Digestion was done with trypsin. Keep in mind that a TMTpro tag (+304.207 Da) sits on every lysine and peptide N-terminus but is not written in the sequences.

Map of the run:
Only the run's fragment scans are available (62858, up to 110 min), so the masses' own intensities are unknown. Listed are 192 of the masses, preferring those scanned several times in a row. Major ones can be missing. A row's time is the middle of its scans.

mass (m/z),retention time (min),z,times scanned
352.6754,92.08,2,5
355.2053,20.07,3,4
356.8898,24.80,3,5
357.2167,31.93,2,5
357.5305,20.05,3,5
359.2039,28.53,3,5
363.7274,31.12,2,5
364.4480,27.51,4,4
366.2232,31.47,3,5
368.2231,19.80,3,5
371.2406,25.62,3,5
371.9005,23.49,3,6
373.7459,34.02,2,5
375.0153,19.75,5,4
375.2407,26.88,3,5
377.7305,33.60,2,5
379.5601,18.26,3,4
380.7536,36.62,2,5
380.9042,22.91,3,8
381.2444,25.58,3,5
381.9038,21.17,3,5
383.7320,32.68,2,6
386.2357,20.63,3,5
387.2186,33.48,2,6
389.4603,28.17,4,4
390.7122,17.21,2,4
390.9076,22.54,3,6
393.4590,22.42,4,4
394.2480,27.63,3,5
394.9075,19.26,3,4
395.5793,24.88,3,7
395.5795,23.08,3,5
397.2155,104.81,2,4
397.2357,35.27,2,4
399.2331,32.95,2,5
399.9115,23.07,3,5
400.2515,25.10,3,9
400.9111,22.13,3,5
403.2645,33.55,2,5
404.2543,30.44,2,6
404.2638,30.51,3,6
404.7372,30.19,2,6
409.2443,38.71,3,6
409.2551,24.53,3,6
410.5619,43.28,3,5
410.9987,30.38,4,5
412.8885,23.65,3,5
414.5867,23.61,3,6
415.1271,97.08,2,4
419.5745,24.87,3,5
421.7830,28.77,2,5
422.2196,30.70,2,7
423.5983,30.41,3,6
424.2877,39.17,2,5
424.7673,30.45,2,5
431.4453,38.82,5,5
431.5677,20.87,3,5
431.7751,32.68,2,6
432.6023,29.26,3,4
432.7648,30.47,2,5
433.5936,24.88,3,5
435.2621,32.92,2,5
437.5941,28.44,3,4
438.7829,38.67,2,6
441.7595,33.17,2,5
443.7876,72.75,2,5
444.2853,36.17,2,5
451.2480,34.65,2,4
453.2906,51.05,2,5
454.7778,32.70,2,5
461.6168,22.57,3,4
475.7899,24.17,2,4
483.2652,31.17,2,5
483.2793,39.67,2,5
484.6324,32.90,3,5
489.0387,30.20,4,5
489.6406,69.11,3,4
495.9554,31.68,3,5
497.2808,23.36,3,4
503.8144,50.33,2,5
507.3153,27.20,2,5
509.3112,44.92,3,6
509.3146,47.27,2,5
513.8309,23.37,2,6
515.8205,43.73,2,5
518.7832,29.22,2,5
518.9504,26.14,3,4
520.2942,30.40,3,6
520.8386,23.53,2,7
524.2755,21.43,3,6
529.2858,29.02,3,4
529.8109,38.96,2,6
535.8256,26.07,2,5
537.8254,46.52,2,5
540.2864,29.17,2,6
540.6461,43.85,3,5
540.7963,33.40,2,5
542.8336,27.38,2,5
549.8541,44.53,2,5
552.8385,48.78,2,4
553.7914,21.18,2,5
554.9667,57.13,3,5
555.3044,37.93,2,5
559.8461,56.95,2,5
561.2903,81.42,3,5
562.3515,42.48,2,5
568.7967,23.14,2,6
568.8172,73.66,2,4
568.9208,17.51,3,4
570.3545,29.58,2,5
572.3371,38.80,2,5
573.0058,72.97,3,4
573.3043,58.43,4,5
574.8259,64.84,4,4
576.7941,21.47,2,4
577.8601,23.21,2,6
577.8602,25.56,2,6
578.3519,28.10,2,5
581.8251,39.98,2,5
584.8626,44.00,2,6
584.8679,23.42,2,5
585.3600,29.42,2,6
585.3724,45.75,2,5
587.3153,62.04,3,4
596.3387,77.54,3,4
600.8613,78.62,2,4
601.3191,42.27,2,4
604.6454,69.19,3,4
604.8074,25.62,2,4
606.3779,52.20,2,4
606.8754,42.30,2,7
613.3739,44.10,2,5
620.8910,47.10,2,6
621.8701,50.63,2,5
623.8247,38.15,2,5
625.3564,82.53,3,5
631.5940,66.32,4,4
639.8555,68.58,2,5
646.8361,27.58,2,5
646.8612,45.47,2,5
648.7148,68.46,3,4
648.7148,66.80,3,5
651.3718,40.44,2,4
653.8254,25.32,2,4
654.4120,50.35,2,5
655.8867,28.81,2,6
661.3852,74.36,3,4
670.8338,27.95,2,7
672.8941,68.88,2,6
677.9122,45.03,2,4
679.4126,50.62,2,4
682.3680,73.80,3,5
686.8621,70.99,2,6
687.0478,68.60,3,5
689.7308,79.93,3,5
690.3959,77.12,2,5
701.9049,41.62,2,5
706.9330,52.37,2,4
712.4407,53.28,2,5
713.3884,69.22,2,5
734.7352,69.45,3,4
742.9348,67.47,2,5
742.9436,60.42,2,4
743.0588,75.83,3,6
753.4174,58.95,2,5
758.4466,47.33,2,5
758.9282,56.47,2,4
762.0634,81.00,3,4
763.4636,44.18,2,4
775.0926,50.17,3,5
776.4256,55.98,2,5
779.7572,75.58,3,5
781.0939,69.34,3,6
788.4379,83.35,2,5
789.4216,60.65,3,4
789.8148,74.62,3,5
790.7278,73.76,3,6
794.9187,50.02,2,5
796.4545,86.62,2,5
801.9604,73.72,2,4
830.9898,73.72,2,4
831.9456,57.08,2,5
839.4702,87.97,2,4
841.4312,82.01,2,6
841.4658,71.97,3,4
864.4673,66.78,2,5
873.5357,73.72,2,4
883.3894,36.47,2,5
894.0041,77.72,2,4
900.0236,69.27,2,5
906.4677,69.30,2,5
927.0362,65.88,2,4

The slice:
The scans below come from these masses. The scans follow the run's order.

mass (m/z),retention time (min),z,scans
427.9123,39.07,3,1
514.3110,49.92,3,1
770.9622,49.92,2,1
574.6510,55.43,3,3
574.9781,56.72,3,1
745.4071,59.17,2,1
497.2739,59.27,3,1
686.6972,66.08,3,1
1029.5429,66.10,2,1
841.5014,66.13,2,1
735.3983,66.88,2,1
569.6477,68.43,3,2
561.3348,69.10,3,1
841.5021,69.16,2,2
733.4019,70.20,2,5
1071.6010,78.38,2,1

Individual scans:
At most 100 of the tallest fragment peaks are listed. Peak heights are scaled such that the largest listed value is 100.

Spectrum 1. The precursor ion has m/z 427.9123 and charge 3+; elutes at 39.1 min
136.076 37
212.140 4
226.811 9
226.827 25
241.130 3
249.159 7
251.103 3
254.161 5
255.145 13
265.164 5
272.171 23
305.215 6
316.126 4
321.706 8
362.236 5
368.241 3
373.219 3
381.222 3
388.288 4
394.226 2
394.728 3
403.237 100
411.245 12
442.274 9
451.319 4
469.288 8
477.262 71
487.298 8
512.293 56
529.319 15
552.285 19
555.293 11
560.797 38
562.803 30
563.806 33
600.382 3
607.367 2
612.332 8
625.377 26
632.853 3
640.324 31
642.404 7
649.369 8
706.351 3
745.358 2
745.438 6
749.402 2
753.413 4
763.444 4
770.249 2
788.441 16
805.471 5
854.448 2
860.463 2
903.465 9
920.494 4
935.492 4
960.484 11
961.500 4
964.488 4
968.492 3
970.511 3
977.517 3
Assignment: GDYLTRPR (very high, 99%)
What each peak is: 272.171 -> y2 +PR | 529.319 -> y4 +TR | 265.164 -> y4^2 | 642.404 -> y5 +L | 321.706 -> y5^2 | 805.471 -> y6 +Y | 403.237 -> y6^2 | 920.494 -> y7 +D | 362.236 -> b1 +G | 477.262 -> b2 +D | 640.324 -> b3 +Y | 753.413 -> b4 +L | 254.161 -> y2-H2O | 255.145 -> y2-NH3 | 411.245 -> y3-NH3 | 512.293 -> y4-NH3 | 625.377 -> y5-NH3 | 788.441 -> y6-NH3 | 394.728 -> y6-NH3^2 | 903.465 -> y7-NH3 | 612.332 -> a3 | 136.076 -> imm Y | 305.215 -> intact tag

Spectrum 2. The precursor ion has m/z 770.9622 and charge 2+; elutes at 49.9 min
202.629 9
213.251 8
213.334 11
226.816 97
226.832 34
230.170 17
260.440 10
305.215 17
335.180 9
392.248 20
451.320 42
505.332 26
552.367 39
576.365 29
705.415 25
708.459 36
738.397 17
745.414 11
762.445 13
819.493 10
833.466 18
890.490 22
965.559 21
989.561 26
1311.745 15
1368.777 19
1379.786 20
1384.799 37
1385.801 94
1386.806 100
Assignment: SLAEQGVTK (very high, 99%)
What each peak is: 451.320 -> y1 +K | 552.367 -> y2 +T | 708.459 -> y4 +GV | 965.559 -> y6 +EQ | 392.248 -> b1 +S | 505.332 -> b2 +L | 576.365 -> b3 +A | 705.415 -> b4 +E | 833.466 -> b5 +Q | 890.490 -> b6 +G | 989.561 -> b7 +V | 819.493 -> y5-NH3 | 762.445 -> p-NH3^2 | 305.215 -> intact tag

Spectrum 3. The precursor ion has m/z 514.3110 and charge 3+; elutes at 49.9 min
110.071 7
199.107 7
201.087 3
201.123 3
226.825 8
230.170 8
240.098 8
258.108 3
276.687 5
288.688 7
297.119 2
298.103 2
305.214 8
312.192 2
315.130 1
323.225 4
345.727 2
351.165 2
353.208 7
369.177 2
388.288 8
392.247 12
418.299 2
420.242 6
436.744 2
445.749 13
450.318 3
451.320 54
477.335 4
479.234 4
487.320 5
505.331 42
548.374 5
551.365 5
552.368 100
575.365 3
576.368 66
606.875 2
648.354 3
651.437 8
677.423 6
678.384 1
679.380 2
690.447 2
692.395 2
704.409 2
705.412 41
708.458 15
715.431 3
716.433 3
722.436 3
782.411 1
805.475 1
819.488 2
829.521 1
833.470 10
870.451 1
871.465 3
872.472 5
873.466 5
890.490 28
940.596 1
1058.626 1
The same neutral mass as scan 2, in a different charge state and at about the same time. Shared peaks include scan 2's b2, b3, b4, b5, b6, y1, y2 and y4.
Assignment: SLAEQGVTK (very high, 99%)
What each peak is: 451.320 -> y1 +K | 552.368 -> y2 +T | 276.687 -> y2^2 | 651.437 -> y3 +V | 708.458 -> y4 +G | 392.247 -> b1 +S | 505.331 -> b2 +L | 576.368 -> b3 +A | 705.412 -> b4 +E | 833.470 -> b5 +Q | 890.490 -> b6 +G | 690.447 -> y4-H2O | 345.727 -> y4-H2O^2 | 819.488 -> y5-NH3 | 487.320 -> b2-H2O | 873.466 -> b6-NH3 | 477.335 -> a2 | 548.374 -> a3 | 805.475 -> a5 | 201.087 -> AE internal | 201.123 -> VT internal | 240.098 -> EQ-H2O internal | 258.108 -> EQ internal | 297.119 -> EQG-H2O internal | 315.130 -> EQG internal | 305.214 -> intact tag

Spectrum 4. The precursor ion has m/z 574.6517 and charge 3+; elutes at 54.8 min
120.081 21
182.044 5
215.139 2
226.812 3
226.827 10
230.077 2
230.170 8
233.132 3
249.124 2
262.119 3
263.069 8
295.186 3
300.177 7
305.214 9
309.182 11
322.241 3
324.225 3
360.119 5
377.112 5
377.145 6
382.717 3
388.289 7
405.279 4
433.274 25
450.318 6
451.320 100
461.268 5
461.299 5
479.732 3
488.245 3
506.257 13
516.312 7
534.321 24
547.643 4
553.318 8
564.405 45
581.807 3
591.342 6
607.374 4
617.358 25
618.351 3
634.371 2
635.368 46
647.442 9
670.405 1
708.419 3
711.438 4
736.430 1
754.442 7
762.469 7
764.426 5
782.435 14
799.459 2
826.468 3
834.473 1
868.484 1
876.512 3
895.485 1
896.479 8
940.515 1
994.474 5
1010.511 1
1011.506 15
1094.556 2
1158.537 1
Assignment: QTTFNDM[+15.9949]IK (very high, 99%)
What each peak is: 451.320 -> y1 +K | 564.405 -> y2 +I | 711.438 -> y3 +M[+15.9949] | 826.468 -> y4 +D | 940.515 -> y5 +N | 433.274 -> b1 +Q | 534.321 -> b2 +T | 635.368 -> b3 +T | 782.435 -> b4 +F | 896.479 -> b5 +N | 1011.506 -> b6 +D | 1158.537 -> b7 +M[+15.9949] | 647.442 -> y3-CH4SO | 762.469 -> y4-CH4SO | 876.512 -> y5-CH4SO | 516.312 -> b2-H2O | 617.358 -> b3-H2O | 764.426 -> b4-H2O | 994.474 -> b6-NH3 | 405.279 -> a1 | 607.374 -> a3 | 754.442 -> a4 | 868.484 -> a5 | 553.318 -> p-CH4SO^3 | 230.077 -> ND internal | 249.124 -> TF internal | 262.119 -> FN internal | 263.069 -> DM[+15.9949] internal | 377.112 -> NDM[+15.9949] internal | 377.145 -> FND internal | 120.081 -> imm F | 305.214 -> intact tag

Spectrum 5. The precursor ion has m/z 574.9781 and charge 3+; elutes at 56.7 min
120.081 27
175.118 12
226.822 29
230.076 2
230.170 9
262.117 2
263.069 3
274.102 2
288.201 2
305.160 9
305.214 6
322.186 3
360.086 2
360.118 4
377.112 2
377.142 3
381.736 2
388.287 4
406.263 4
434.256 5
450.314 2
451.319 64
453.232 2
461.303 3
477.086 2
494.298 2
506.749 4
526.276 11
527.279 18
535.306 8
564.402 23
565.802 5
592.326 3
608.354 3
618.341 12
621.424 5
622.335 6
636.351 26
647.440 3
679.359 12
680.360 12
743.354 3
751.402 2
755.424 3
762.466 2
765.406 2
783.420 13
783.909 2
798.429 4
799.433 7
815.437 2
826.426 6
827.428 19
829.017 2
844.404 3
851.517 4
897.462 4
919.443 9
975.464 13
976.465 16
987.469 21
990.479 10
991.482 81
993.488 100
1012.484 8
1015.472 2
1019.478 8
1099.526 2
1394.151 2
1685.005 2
Against scan 4, the neutral mass is about 0.98 Da heavier. The peaks in common include that scan's y1 and y2. Moved by the same mass: that scan's b1 to 434.256, b2 to 535.306, b3 to 636.351, b4 to 783.420, b5 to 897.462.
Assignment: Q[+0.9840]TTFNDM[+15.9949]IK (very high, 99%)
What each peak is: 451.319 -> y1 +K | 564.402 -> y2 +I | 434.256 -> b1 +Q[+0.9840] | 535.306 -> b2 +T | 636.351 -> b3 +T | 783.420 -> b4 +F | 897.462 -> b5 +N | 1012.484 -> b6 +D | 647.440 -> y3-CH4SO | 762.466 -> y4-CH4SO | 618.341 -> b3-H2O | 765.406 -> b4-H2O | 406.263 -> a1 | 608.354 -> a3 | 755.424 -> a4 | 377.112 -> NDM[+15.9949] internal | 377.142 -> FND internal | 120.081 -> imm F | 305.214 -> intact tag

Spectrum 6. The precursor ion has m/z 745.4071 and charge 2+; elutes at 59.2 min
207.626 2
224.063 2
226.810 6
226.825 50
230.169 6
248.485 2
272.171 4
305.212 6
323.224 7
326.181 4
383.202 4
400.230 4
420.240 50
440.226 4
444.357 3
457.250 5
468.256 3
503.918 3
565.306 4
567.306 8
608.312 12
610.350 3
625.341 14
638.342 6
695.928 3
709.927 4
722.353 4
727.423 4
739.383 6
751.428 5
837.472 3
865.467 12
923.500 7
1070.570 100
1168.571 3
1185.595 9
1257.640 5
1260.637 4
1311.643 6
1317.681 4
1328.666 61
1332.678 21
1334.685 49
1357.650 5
Assignment: N[+0.9840]FALNPAGGPAR (very high, 99%)
What each peak is: 400.230 -> y4 | 457.250 -> y5 +G | 625.341 -> y7 +PA | 739.383 -> y8 +N | 923.500 -> y10 +AL | 1070.570 -> y11 +F | 420.240 -> b1 +N[+0.9840] | 567.306 -> b2 +F | 638.342 -> b3 +A | 751.428 -> b4 +L | 865.467 -> b5 +N | 326.181 -> y3-NH3 | 383.202 -> y4-NH3 | 440.226 -> y5-NH3 | 608.312 -> y7-NH3 | 722.353 -> y8-NH3 | 610.350 -> a3 | 837.472 -> a5 | 305.212 -> intact tag

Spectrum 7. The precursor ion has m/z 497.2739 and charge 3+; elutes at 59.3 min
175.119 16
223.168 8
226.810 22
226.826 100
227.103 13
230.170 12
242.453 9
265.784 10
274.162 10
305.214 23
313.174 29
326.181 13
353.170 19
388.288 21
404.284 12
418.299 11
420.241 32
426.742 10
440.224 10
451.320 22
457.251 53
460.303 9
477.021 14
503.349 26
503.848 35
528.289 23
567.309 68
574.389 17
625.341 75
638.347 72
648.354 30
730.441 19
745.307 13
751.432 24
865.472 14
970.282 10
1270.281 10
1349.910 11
The same neutral mass as scan 6, in a different charge state and at about the same time. Shared peaks include scan 6's b1, b2, b3, b4, b5, y5 and y7.
Assignment: N[+0.9840]FALNPAGGPAR (very high, 99%)
What each peak is: 175.119 -> y1 +R | 457.251 -> y5 | 528.289 -> y6 +A | 625.341 -> y7 +P | 313.174 -> y7^2 | 426.742 -> y9^2 +LN | 420.241 -> b1 +N[+0.9840] | 567.309 -> b2 +F | 638.347 -> b3 +A | 751.432 -> b4 +L | 865.472 -> b5 +N | 326.181 -> y3-NH3 | 440.224 -> y5-NH3 | 305.214 -> intact tag

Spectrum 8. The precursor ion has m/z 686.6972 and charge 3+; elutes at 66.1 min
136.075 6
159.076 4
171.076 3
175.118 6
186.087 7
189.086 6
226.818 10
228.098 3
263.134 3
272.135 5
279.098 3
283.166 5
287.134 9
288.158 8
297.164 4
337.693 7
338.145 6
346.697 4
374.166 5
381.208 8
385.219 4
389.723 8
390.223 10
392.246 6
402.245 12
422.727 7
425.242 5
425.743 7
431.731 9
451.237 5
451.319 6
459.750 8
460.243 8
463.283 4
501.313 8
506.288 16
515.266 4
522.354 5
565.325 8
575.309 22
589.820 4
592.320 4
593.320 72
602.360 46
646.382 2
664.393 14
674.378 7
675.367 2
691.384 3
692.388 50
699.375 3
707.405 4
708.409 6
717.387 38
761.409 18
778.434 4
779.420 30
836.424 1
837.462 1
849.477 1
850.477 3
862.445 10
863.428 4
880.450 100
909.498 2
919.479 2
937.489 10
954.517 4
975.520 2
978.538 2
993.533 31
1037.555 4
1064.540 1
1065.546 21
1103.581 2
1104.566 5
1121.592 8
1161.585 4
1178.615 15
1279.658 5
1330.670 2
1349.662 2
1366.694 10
Assignment: SNSVSTGQIYDTVLNR (very high, 99%)
What each peak is: 175.118 -> y1 +R | 402.245 -> y3 +LN | 501.313 -> y4 +V | 602.360 -> y5 +T | 717.387 -> y6 +D | 880.450 -> y7 +Y | 993.533 -> y8 +I | 1121.592 -> y9 +Q | 1279.658 -> y11 +TG | 1366.694 -> y12 +S | 392.246 -> b1 +S | 506.288 -> b2 +N | 593.320 -> b3 +S | 692.388 -> b4 +V | 779.420 -> b5 +S | 937.489 -> b7 +TG | 1065.546 -> b8 +Q | 272.135 -> y2-NH3 | 385.219 -> y3-NH3 | 699.375 -> y6-H2O | 975.520 -> y8-H2O | 1103.581 -> y9-H2O | 1104.566 -> y9-NH3 | 1349.662 -> y12-NH3 | 575.309 -> b3-H2O | 674.378 -> b4-H2O | 675.367 -> b4-NH3 | 761.409 -> b5-H2O | 919.479 -> b7-H2O | 565.325 -> a3 | 664.393 -> a4 | 909.498 -> a7 | 1037.555 -> a8 | 159.076 -> TG internal | 171.076 -> ST-H2O internal | 186.087 -> GQ internal | 189.086 -> ST internal | 279.098 -> YD internal | 287.134 -> TGQ internal | 374.166 -> STGQ internal | 136.075 -> imm Y
Further peaks fit a co-eluting peptide: GTPFAAQVAAEDAAK (3+, m/z 685.72): 451.319 -> y1 | 463.283 -> b2 | 522.354 -> y2 | 707.405 -> b4 | 778.434 -> b5 | 837.462 -> y5 | 849.477 -> b6

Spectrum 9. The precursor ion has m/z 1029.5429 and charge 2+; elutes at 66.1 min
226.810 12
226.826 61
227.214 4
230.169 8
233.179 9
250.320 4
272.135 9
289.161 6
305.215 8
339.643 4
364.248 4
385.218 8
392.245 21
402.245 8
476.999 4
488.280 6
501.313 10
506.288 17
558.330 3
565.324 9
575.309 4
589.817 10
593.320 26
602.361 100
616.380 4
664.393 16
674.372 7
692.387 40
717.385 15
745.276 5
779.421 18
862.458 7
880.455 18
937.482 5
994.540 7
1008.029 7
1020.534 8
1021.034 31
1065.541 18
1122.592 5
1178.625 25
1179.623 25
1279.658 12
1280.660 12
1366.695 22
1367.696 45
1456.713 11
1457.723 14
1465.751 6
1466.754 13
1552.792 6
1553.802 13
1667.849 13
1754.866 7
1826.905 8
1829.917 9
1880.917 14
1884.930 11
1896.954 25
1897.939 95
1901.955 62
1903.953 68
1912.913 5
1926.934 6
The same neutral mass as scan 8, at another charge and at about the same time. The peaks in common include scan 8's b7, b8, y3, y4, y5, y6, y11 and y12.
Assignment: SNSVSTGQIYDTVLNR (very high, 99%)
What each peak is: 289.161 -> y2 +NR | 402.245 -> y3 +L | 501.313 -> y4 +V | 602.361 -> y5 +T | 717.385 -> y6 +D | 1279.658 -> y11 | 1366.695 -> y12 +S | 1465.751 -> y13 +V | 1552.792 -> y14 +S | 392.245 -> b1 +S | 506.288 -> b2 +N | 593.320 -> b3 +S | 692.387 -> b4 +V | 779.421 -> b5 +S | 937.482 -> b7 +TG | 1065.541 -> b8 +Q | 1178.625 -> b9 +I | 1456.713 -> b11 +YD | 272.135 -> y2-NH3 | 385.218 -> y3-NH3 | 488.280 -> b2-H2O | 575.309 -> b3-H2O | 674.372 -> b4-H2O | 862.458 -> b6-H2O | 364.248 -> a1 | 565.324 -> a3 | 664.393 -> a4 | 1020.534 -> p-H2O^2 | 1021.034 -> p-NH3^2 | 305.215 -> intact tag | 1179.623 -> b9 M+1 | 1280.660 -> y11 M+1 | 1457.723 -> b11 M+1

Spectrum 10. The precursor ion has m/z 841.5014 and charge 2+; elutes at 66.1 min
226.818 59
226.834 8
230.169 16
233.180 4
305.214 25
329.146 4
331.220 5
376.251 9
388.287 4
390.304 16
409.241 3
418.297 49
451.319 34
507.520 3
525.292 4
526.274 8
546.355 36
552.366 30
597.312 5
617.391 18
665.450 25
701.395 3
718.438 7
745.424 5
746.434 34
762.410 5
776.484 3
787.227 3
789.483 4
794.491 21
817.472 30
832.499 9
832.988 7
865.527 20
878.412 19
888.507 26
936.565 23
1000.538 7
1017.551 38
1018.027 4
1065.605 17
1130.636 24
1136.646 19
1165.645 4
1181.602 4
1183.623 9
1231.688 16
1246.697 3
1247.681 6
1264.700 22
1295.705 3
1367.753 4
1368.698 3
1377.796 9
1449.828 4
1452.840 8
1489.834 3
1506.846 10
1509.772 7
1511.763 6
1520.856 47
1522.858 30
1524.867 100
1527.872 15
Assignment: LQAEAAELTK (very high, 99%)
What each peak is: 451.319 -> y1 +K | 552.366 -> y2 +T | 665.450 -> y3 +L | 794.491 -> y4 +E | 865.527 -> y5 +A | 936.565 -> y6 +A | 1065.605 -> y7 +E | 1136.646 -> y8 +A | 1264.700 -> y9 +Q | 418.297 -> b1 +L | 546.355 -> b2 +Q | 617.391 -> b3 +A | 746.434 -> b4 +E | 817.472 -> b5 +A | 888.507 -> b6 +A | 1017.551 -> b7 +E | 1130.636 -> b8 +L | 1231.688 -> b9 +T | 776.484 -> y4-H2O | 1246.697 -> y9-H2O | 1247.681 -> y9-NH3 | 390.304 -> a1 | 718.438 -> a4 | 832.499 -> p-H2O^2 | 832.988 -> p-NH3^2 | 329.146 -> QAE internal | 305.214 -> intact tag

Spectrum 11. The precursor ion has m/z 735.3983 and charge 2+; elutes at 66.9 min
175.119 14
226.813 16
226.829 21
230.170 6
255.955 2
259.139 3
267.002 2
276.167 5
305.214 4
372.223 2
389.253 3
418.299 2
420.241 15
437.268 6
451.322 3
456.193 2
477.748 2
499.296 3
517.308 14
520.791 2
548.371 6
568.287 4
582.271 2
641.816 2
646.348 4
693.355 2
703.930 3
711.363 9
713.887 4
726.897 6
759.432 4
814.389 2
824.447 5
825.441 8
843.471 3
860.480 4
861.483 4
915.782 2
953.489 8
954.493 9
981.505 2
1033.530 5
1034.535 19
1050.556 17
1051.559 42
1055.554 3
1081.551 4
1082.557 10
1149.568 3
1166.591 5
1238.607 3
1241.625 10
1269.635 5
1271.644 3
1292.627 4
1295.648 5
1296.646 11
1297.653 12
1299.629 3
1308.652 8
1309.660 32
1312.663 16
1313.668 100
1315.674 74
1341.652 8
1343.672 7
Assignment: DW[+3.9949]TIEQITR (high, 90%)
What each peak is: 175.119 -> y1 +R | 276.167 -> y2 +T | 389.253 -> y3 +I | 517.308 -> y4 +Q | 646.348 -> y5 +E | 759.432 -> y6 +I | 860.480 -> y7 +T | 1050.556 -> y8 +W[+3.9949] | 420.241 -> b1 +D | 711.363 -> b3 +W[+3.9949]T | 824.447 -> b4 +I | 953.489 -> b5 +E | 1081.551 -> b6 +Q | 259.139 -> y2-NH3 | 372.223 -> y3-NH3 | 499.296 -> y4-H2O | 1033.530 -> y8-NH3 | 693.355 -> b3-H2O | 305.214 -> intact tag | 861.483 -> y7 M+1 | 954.493 -> b5 M+1

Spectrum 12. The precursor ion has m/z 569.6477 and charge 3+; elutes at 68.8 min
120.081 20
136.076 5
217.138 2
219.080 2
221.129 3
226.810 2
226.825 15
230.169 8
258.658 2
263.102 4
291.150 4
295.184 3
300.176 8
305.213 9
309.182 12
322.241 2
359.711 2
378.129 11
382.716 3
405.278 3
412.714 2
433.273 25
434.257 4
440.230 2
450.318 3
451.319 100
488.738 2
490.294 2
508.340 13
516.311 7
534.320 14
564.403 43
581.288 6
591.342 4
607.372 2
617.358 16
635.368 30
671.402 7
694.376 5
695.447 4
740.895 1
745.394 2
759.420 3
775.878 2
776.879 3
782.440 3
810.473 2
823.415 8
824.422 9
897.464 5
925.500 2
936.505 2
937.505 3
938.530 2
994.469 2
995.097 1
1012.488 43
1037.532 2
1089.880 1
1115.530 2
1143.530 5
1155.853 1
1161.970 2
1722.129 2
Relative to scan 5, this peptide measures about 15.99 Da lighter. Recurring here: that scan's b5, b6, y1 and y2.
Assignment: QTTFN[+0.9840]DMIK (very high, 99%)
What each peak is: 451.319 -> y1 +K | 564.403 -> y2 +I | 695.447 -> y3 +M | 810.473 -> y4 +D | 925.500 -> y5 +N[+0.9840] | 433.273 -> b1 +Q | 534.320 -> b2 +T | 635.368 -> b3 +T | 782.440 -> b4 +F | 897.464 -> b5 +N[+0.9840] | 1012.488 -> b6 +D | 1143.530 -> b7 +M | 516.311 -> b2-H2O | 617.358 -> b3-H2O | 405.278 -> a1 | 607.372 -> a3 | 1115.530 -> a7 | 263.102 -> FN[+0.9840] internal | 378.129 -> FN[+0.9840]D internal | 120.081 -> imm F | 305.213 -> intact tag

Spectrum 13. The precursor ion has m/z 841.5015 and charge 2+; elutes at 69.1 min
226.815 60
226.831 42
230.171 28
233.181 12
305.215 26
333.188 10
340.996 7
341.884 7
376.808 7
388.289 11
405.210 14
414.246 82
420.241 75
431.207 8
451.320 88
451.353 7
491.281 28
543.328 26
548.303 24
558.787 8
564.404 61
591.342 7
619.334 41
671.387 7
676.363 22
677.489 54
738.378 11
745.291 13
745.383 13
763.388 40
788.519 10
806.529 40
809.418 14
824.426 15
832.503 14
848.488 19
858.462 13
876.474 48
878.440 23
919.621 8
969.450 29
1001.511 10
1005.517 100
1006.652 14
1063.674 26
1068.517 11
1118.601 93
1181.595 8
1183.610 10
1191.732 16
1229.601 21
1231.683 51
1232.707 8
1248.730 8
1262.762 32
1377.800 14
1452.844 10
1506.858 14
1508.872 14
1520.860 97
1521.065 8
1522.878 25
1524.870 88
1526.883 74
Assignment: DAGAGSIEILK (very high, 99%)
What each peak is: 451.320 -> y1 +K | 564.404 -> y2 +L | 677.489 -> y3 +I | 806.529 -> y4 +E | 919.621 -> y5 +I | 1006.652 -> y6 +S | 1063.674 -> y7 +G | 1191.732 -> y9 +GA | 1262.762 -> y10 +A | 420.241 -> b1 +D | 491.281 -> b2 +A | 548.303 -> b3 +G | 619.334 -> b4 +A | 676.363 -> b5 +G | 763.388 -> b6 +S | 876.474 -> b7 +I | 1005.517 -> b8 +E | 1118.601 -> b9 +I | 1231.683 -> b10 +L | 788.519 -> y4-H2O | 745.383 -> b6-H2O | 858.462 -> b7-H2O | 591.342 -> a4 | 832.503 -> p-H2O^2 | 305.215 -> intact tag

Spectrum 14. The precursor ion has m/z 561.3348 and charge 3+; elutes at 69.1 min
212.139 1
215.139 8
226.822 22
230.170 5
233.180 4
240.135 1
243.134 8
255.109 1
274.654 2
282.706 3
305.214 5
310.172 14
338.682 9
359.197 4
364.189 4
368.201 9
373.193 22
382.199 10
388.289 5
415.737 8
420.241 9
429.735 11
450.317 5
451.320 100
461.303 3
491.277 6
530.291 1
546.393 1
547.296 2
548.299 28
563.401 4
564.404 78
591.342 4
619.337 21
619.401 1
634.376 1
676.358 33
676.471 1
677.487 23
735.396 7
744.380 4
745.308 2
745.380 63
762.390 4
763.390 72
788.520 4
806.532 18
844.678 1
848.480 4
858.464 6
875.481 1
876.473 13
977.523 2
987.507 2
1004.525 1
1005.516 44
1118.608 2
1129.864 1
Same neutral mass as scan 13, in a different charge state and at about the same time. Recurring here: that scan's b6, b7, b8, b9, y1, y2, y3 and y4.
Assignment: DAGAGSIEILK (very high, 99%)
What each peak is: 451.320 -> y1 +K | 564.404 -> y2 +L | 282.706 -> y2^2 | 677.487 -> y3 +I | 806.532 -> y4 +E | 420.241 -> b1 +D | 491.277 -> b2 +A | 548.299 -> b3 +G | 619.337 -> b4 +A | 676.358 -> b5 +G | 763.390 -> b6 +S | 876.473 -> b7 +I | 1005.516 -> b8 +E | 1118.608 -> b9 +I | 546.393 -> y2-H2O | 788.520 -> y4-H2O | 530.291 -> b3-H2O | 745.380 -> b6-H2O | 858.464 -> b7-H2O | 987.507 -> b8-H2O | 591.342 -> a4 | 735.396 -> a6 | 848.480 -> a7 | 977.523 -> a8 | 215.139 -> IE-CO internal | 243.134 -> IE internal | 305.214 -> intact tag

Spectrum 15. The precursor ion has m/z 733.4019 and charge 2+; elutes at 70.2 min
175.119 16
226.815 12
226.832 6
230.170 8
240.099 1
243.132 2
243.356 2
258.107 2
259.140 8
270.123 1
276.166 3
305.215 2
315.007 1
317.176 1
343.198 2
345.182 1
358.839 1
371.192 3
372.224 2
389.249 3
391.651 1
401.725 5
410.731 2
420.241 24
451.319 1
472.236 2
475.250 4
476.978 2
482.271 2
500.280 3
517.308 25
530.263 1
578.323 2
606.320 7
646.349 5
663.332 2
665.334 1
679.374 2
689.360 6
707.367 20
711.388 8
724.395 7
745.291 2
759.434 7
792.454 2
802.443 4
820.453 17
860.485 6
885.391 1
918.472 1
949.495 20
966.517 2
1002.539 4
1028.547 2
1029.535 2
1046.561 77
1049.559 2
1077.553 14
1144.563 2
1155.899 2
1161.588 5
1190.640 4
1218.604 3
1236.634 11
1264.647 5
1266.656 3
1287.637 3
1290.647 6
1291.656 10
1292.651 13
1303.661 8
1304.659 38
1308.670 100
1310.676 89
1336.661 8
Compared with scan 11, this peptide measures about 3.99 Da lighter. Recurring here: scan 11's b1, y1, y2, y3, y4, y5, y6 and y7. Moved by the same mass: scan 11's b3 to 707.367, b4 to 820.453, b5 to 949.495, b6 to 1077.553, y8 to 1046.561.
Assignment: DWTIEQITR (very high, 99%)
What each peak is: 175.119 -> y1 +R | 276.166 -> y2 +T | 389.249 -> y3 +I | 517.308 -> y4 +Q | 646.349 -> y5 +E | 759.434 -> y6 +I | 860.485 -> y7 +T | 1046.561 -> y8 +W | 420.241 -> b1 +D | 606.320 -> b2 +W | 707.367 -> b3 +T | 820.453 -> b4 +I | 949.495 -> b5 +E | 1077.553 -> b6 +Q | 1190.640 -> b7 +I | 259.140 -> y2-NH3 | 372.224 -> y3-NH3 | 500.280 -> y4-NH3 | 1028.547 -> y8-H2O | 1029.535 -> y8-NH3 | 689.360 -> b3-H2O | 802.443 -> b4-H2O | 578.323 -> a2 | 679.374 -> a3 | 792.454 -> a4 | 1049.559 -> a6 | 724.395 -> p-H2O^2 | 240.099 -> EQ-H2O internal | 243.132 -> IE internal | 258.107 -> EQ internal | 343.198 -> QIT internal | 371.192 -> IEQ internal | 472.236 -> TIEQ internal | 530.263 -> WTIE internal | 305.215 -> intact tag

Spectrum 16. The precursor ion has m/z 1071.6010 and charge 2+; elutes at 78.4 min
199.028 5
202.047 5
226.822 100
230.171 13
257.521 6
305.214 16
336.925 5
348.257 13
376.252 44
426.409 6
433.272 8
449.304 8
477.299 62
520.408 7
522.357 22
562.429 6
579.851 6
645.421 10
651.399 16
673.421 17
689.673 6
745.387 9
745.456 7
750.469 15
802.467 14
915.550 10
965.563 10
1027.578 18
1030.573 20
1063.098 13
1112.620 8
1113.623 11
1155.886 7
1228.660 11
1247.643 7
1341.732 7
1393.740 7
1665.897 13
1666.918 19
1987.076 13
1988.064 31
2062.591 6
Assignment: ATPVELDFSQVEKA (very high, 99%)
What each peak is: 522.357 -> y2 +KA | 651.399 -> y3 +E | 750.469 -> y4 +V | 965.563 -> y6 +SQ | 1112.620 -> y7 +F | 1665.897 -> y12 | 376.252 -> b1 +A | 477.299 -> b2 +T | 673.421 -> b4 +PV | 802.467 -> b5 +E | 915.550 -> b6 +L | 1030.573 -> b7 +D | 348.257 -> a1 | 449.304 -> a2 | 1063.098 -> p-NH3^2 | 305.214 -> intact tag

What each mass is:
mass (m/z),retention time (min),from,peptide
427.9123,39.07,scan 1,GDYLTRPR
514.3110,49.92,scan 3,SLAEQGVTK
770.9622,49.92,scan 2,SLAEQGVTK
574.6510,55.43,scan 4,QTTFNDM[+15.9949]IK
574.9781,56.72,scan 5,Q[+0.9840]TTFNDM[+15.9949]IK
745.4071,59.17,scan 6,N[+0.9840]FALNPAGGPAR
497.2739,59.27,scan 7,N[+0.9840]FALNPAGGPAR
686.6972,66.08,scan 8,SNSVSTGQIYDTVLNR
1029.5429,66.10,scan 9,SNSVSTGQIYDTVLNR
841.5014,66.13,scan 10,LQAEAAELTK
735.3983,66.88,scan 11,DW[+3.9949]TIEQITR
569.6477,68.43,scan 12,QTTFN[+0.9840]DMIK
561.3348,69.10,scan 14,DAGAGSIEILK
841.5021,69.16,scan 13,DAGAGSIEILK
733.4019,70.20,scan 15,DWTIEQITR
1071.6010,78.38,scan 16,ATPVELDFSQVEKA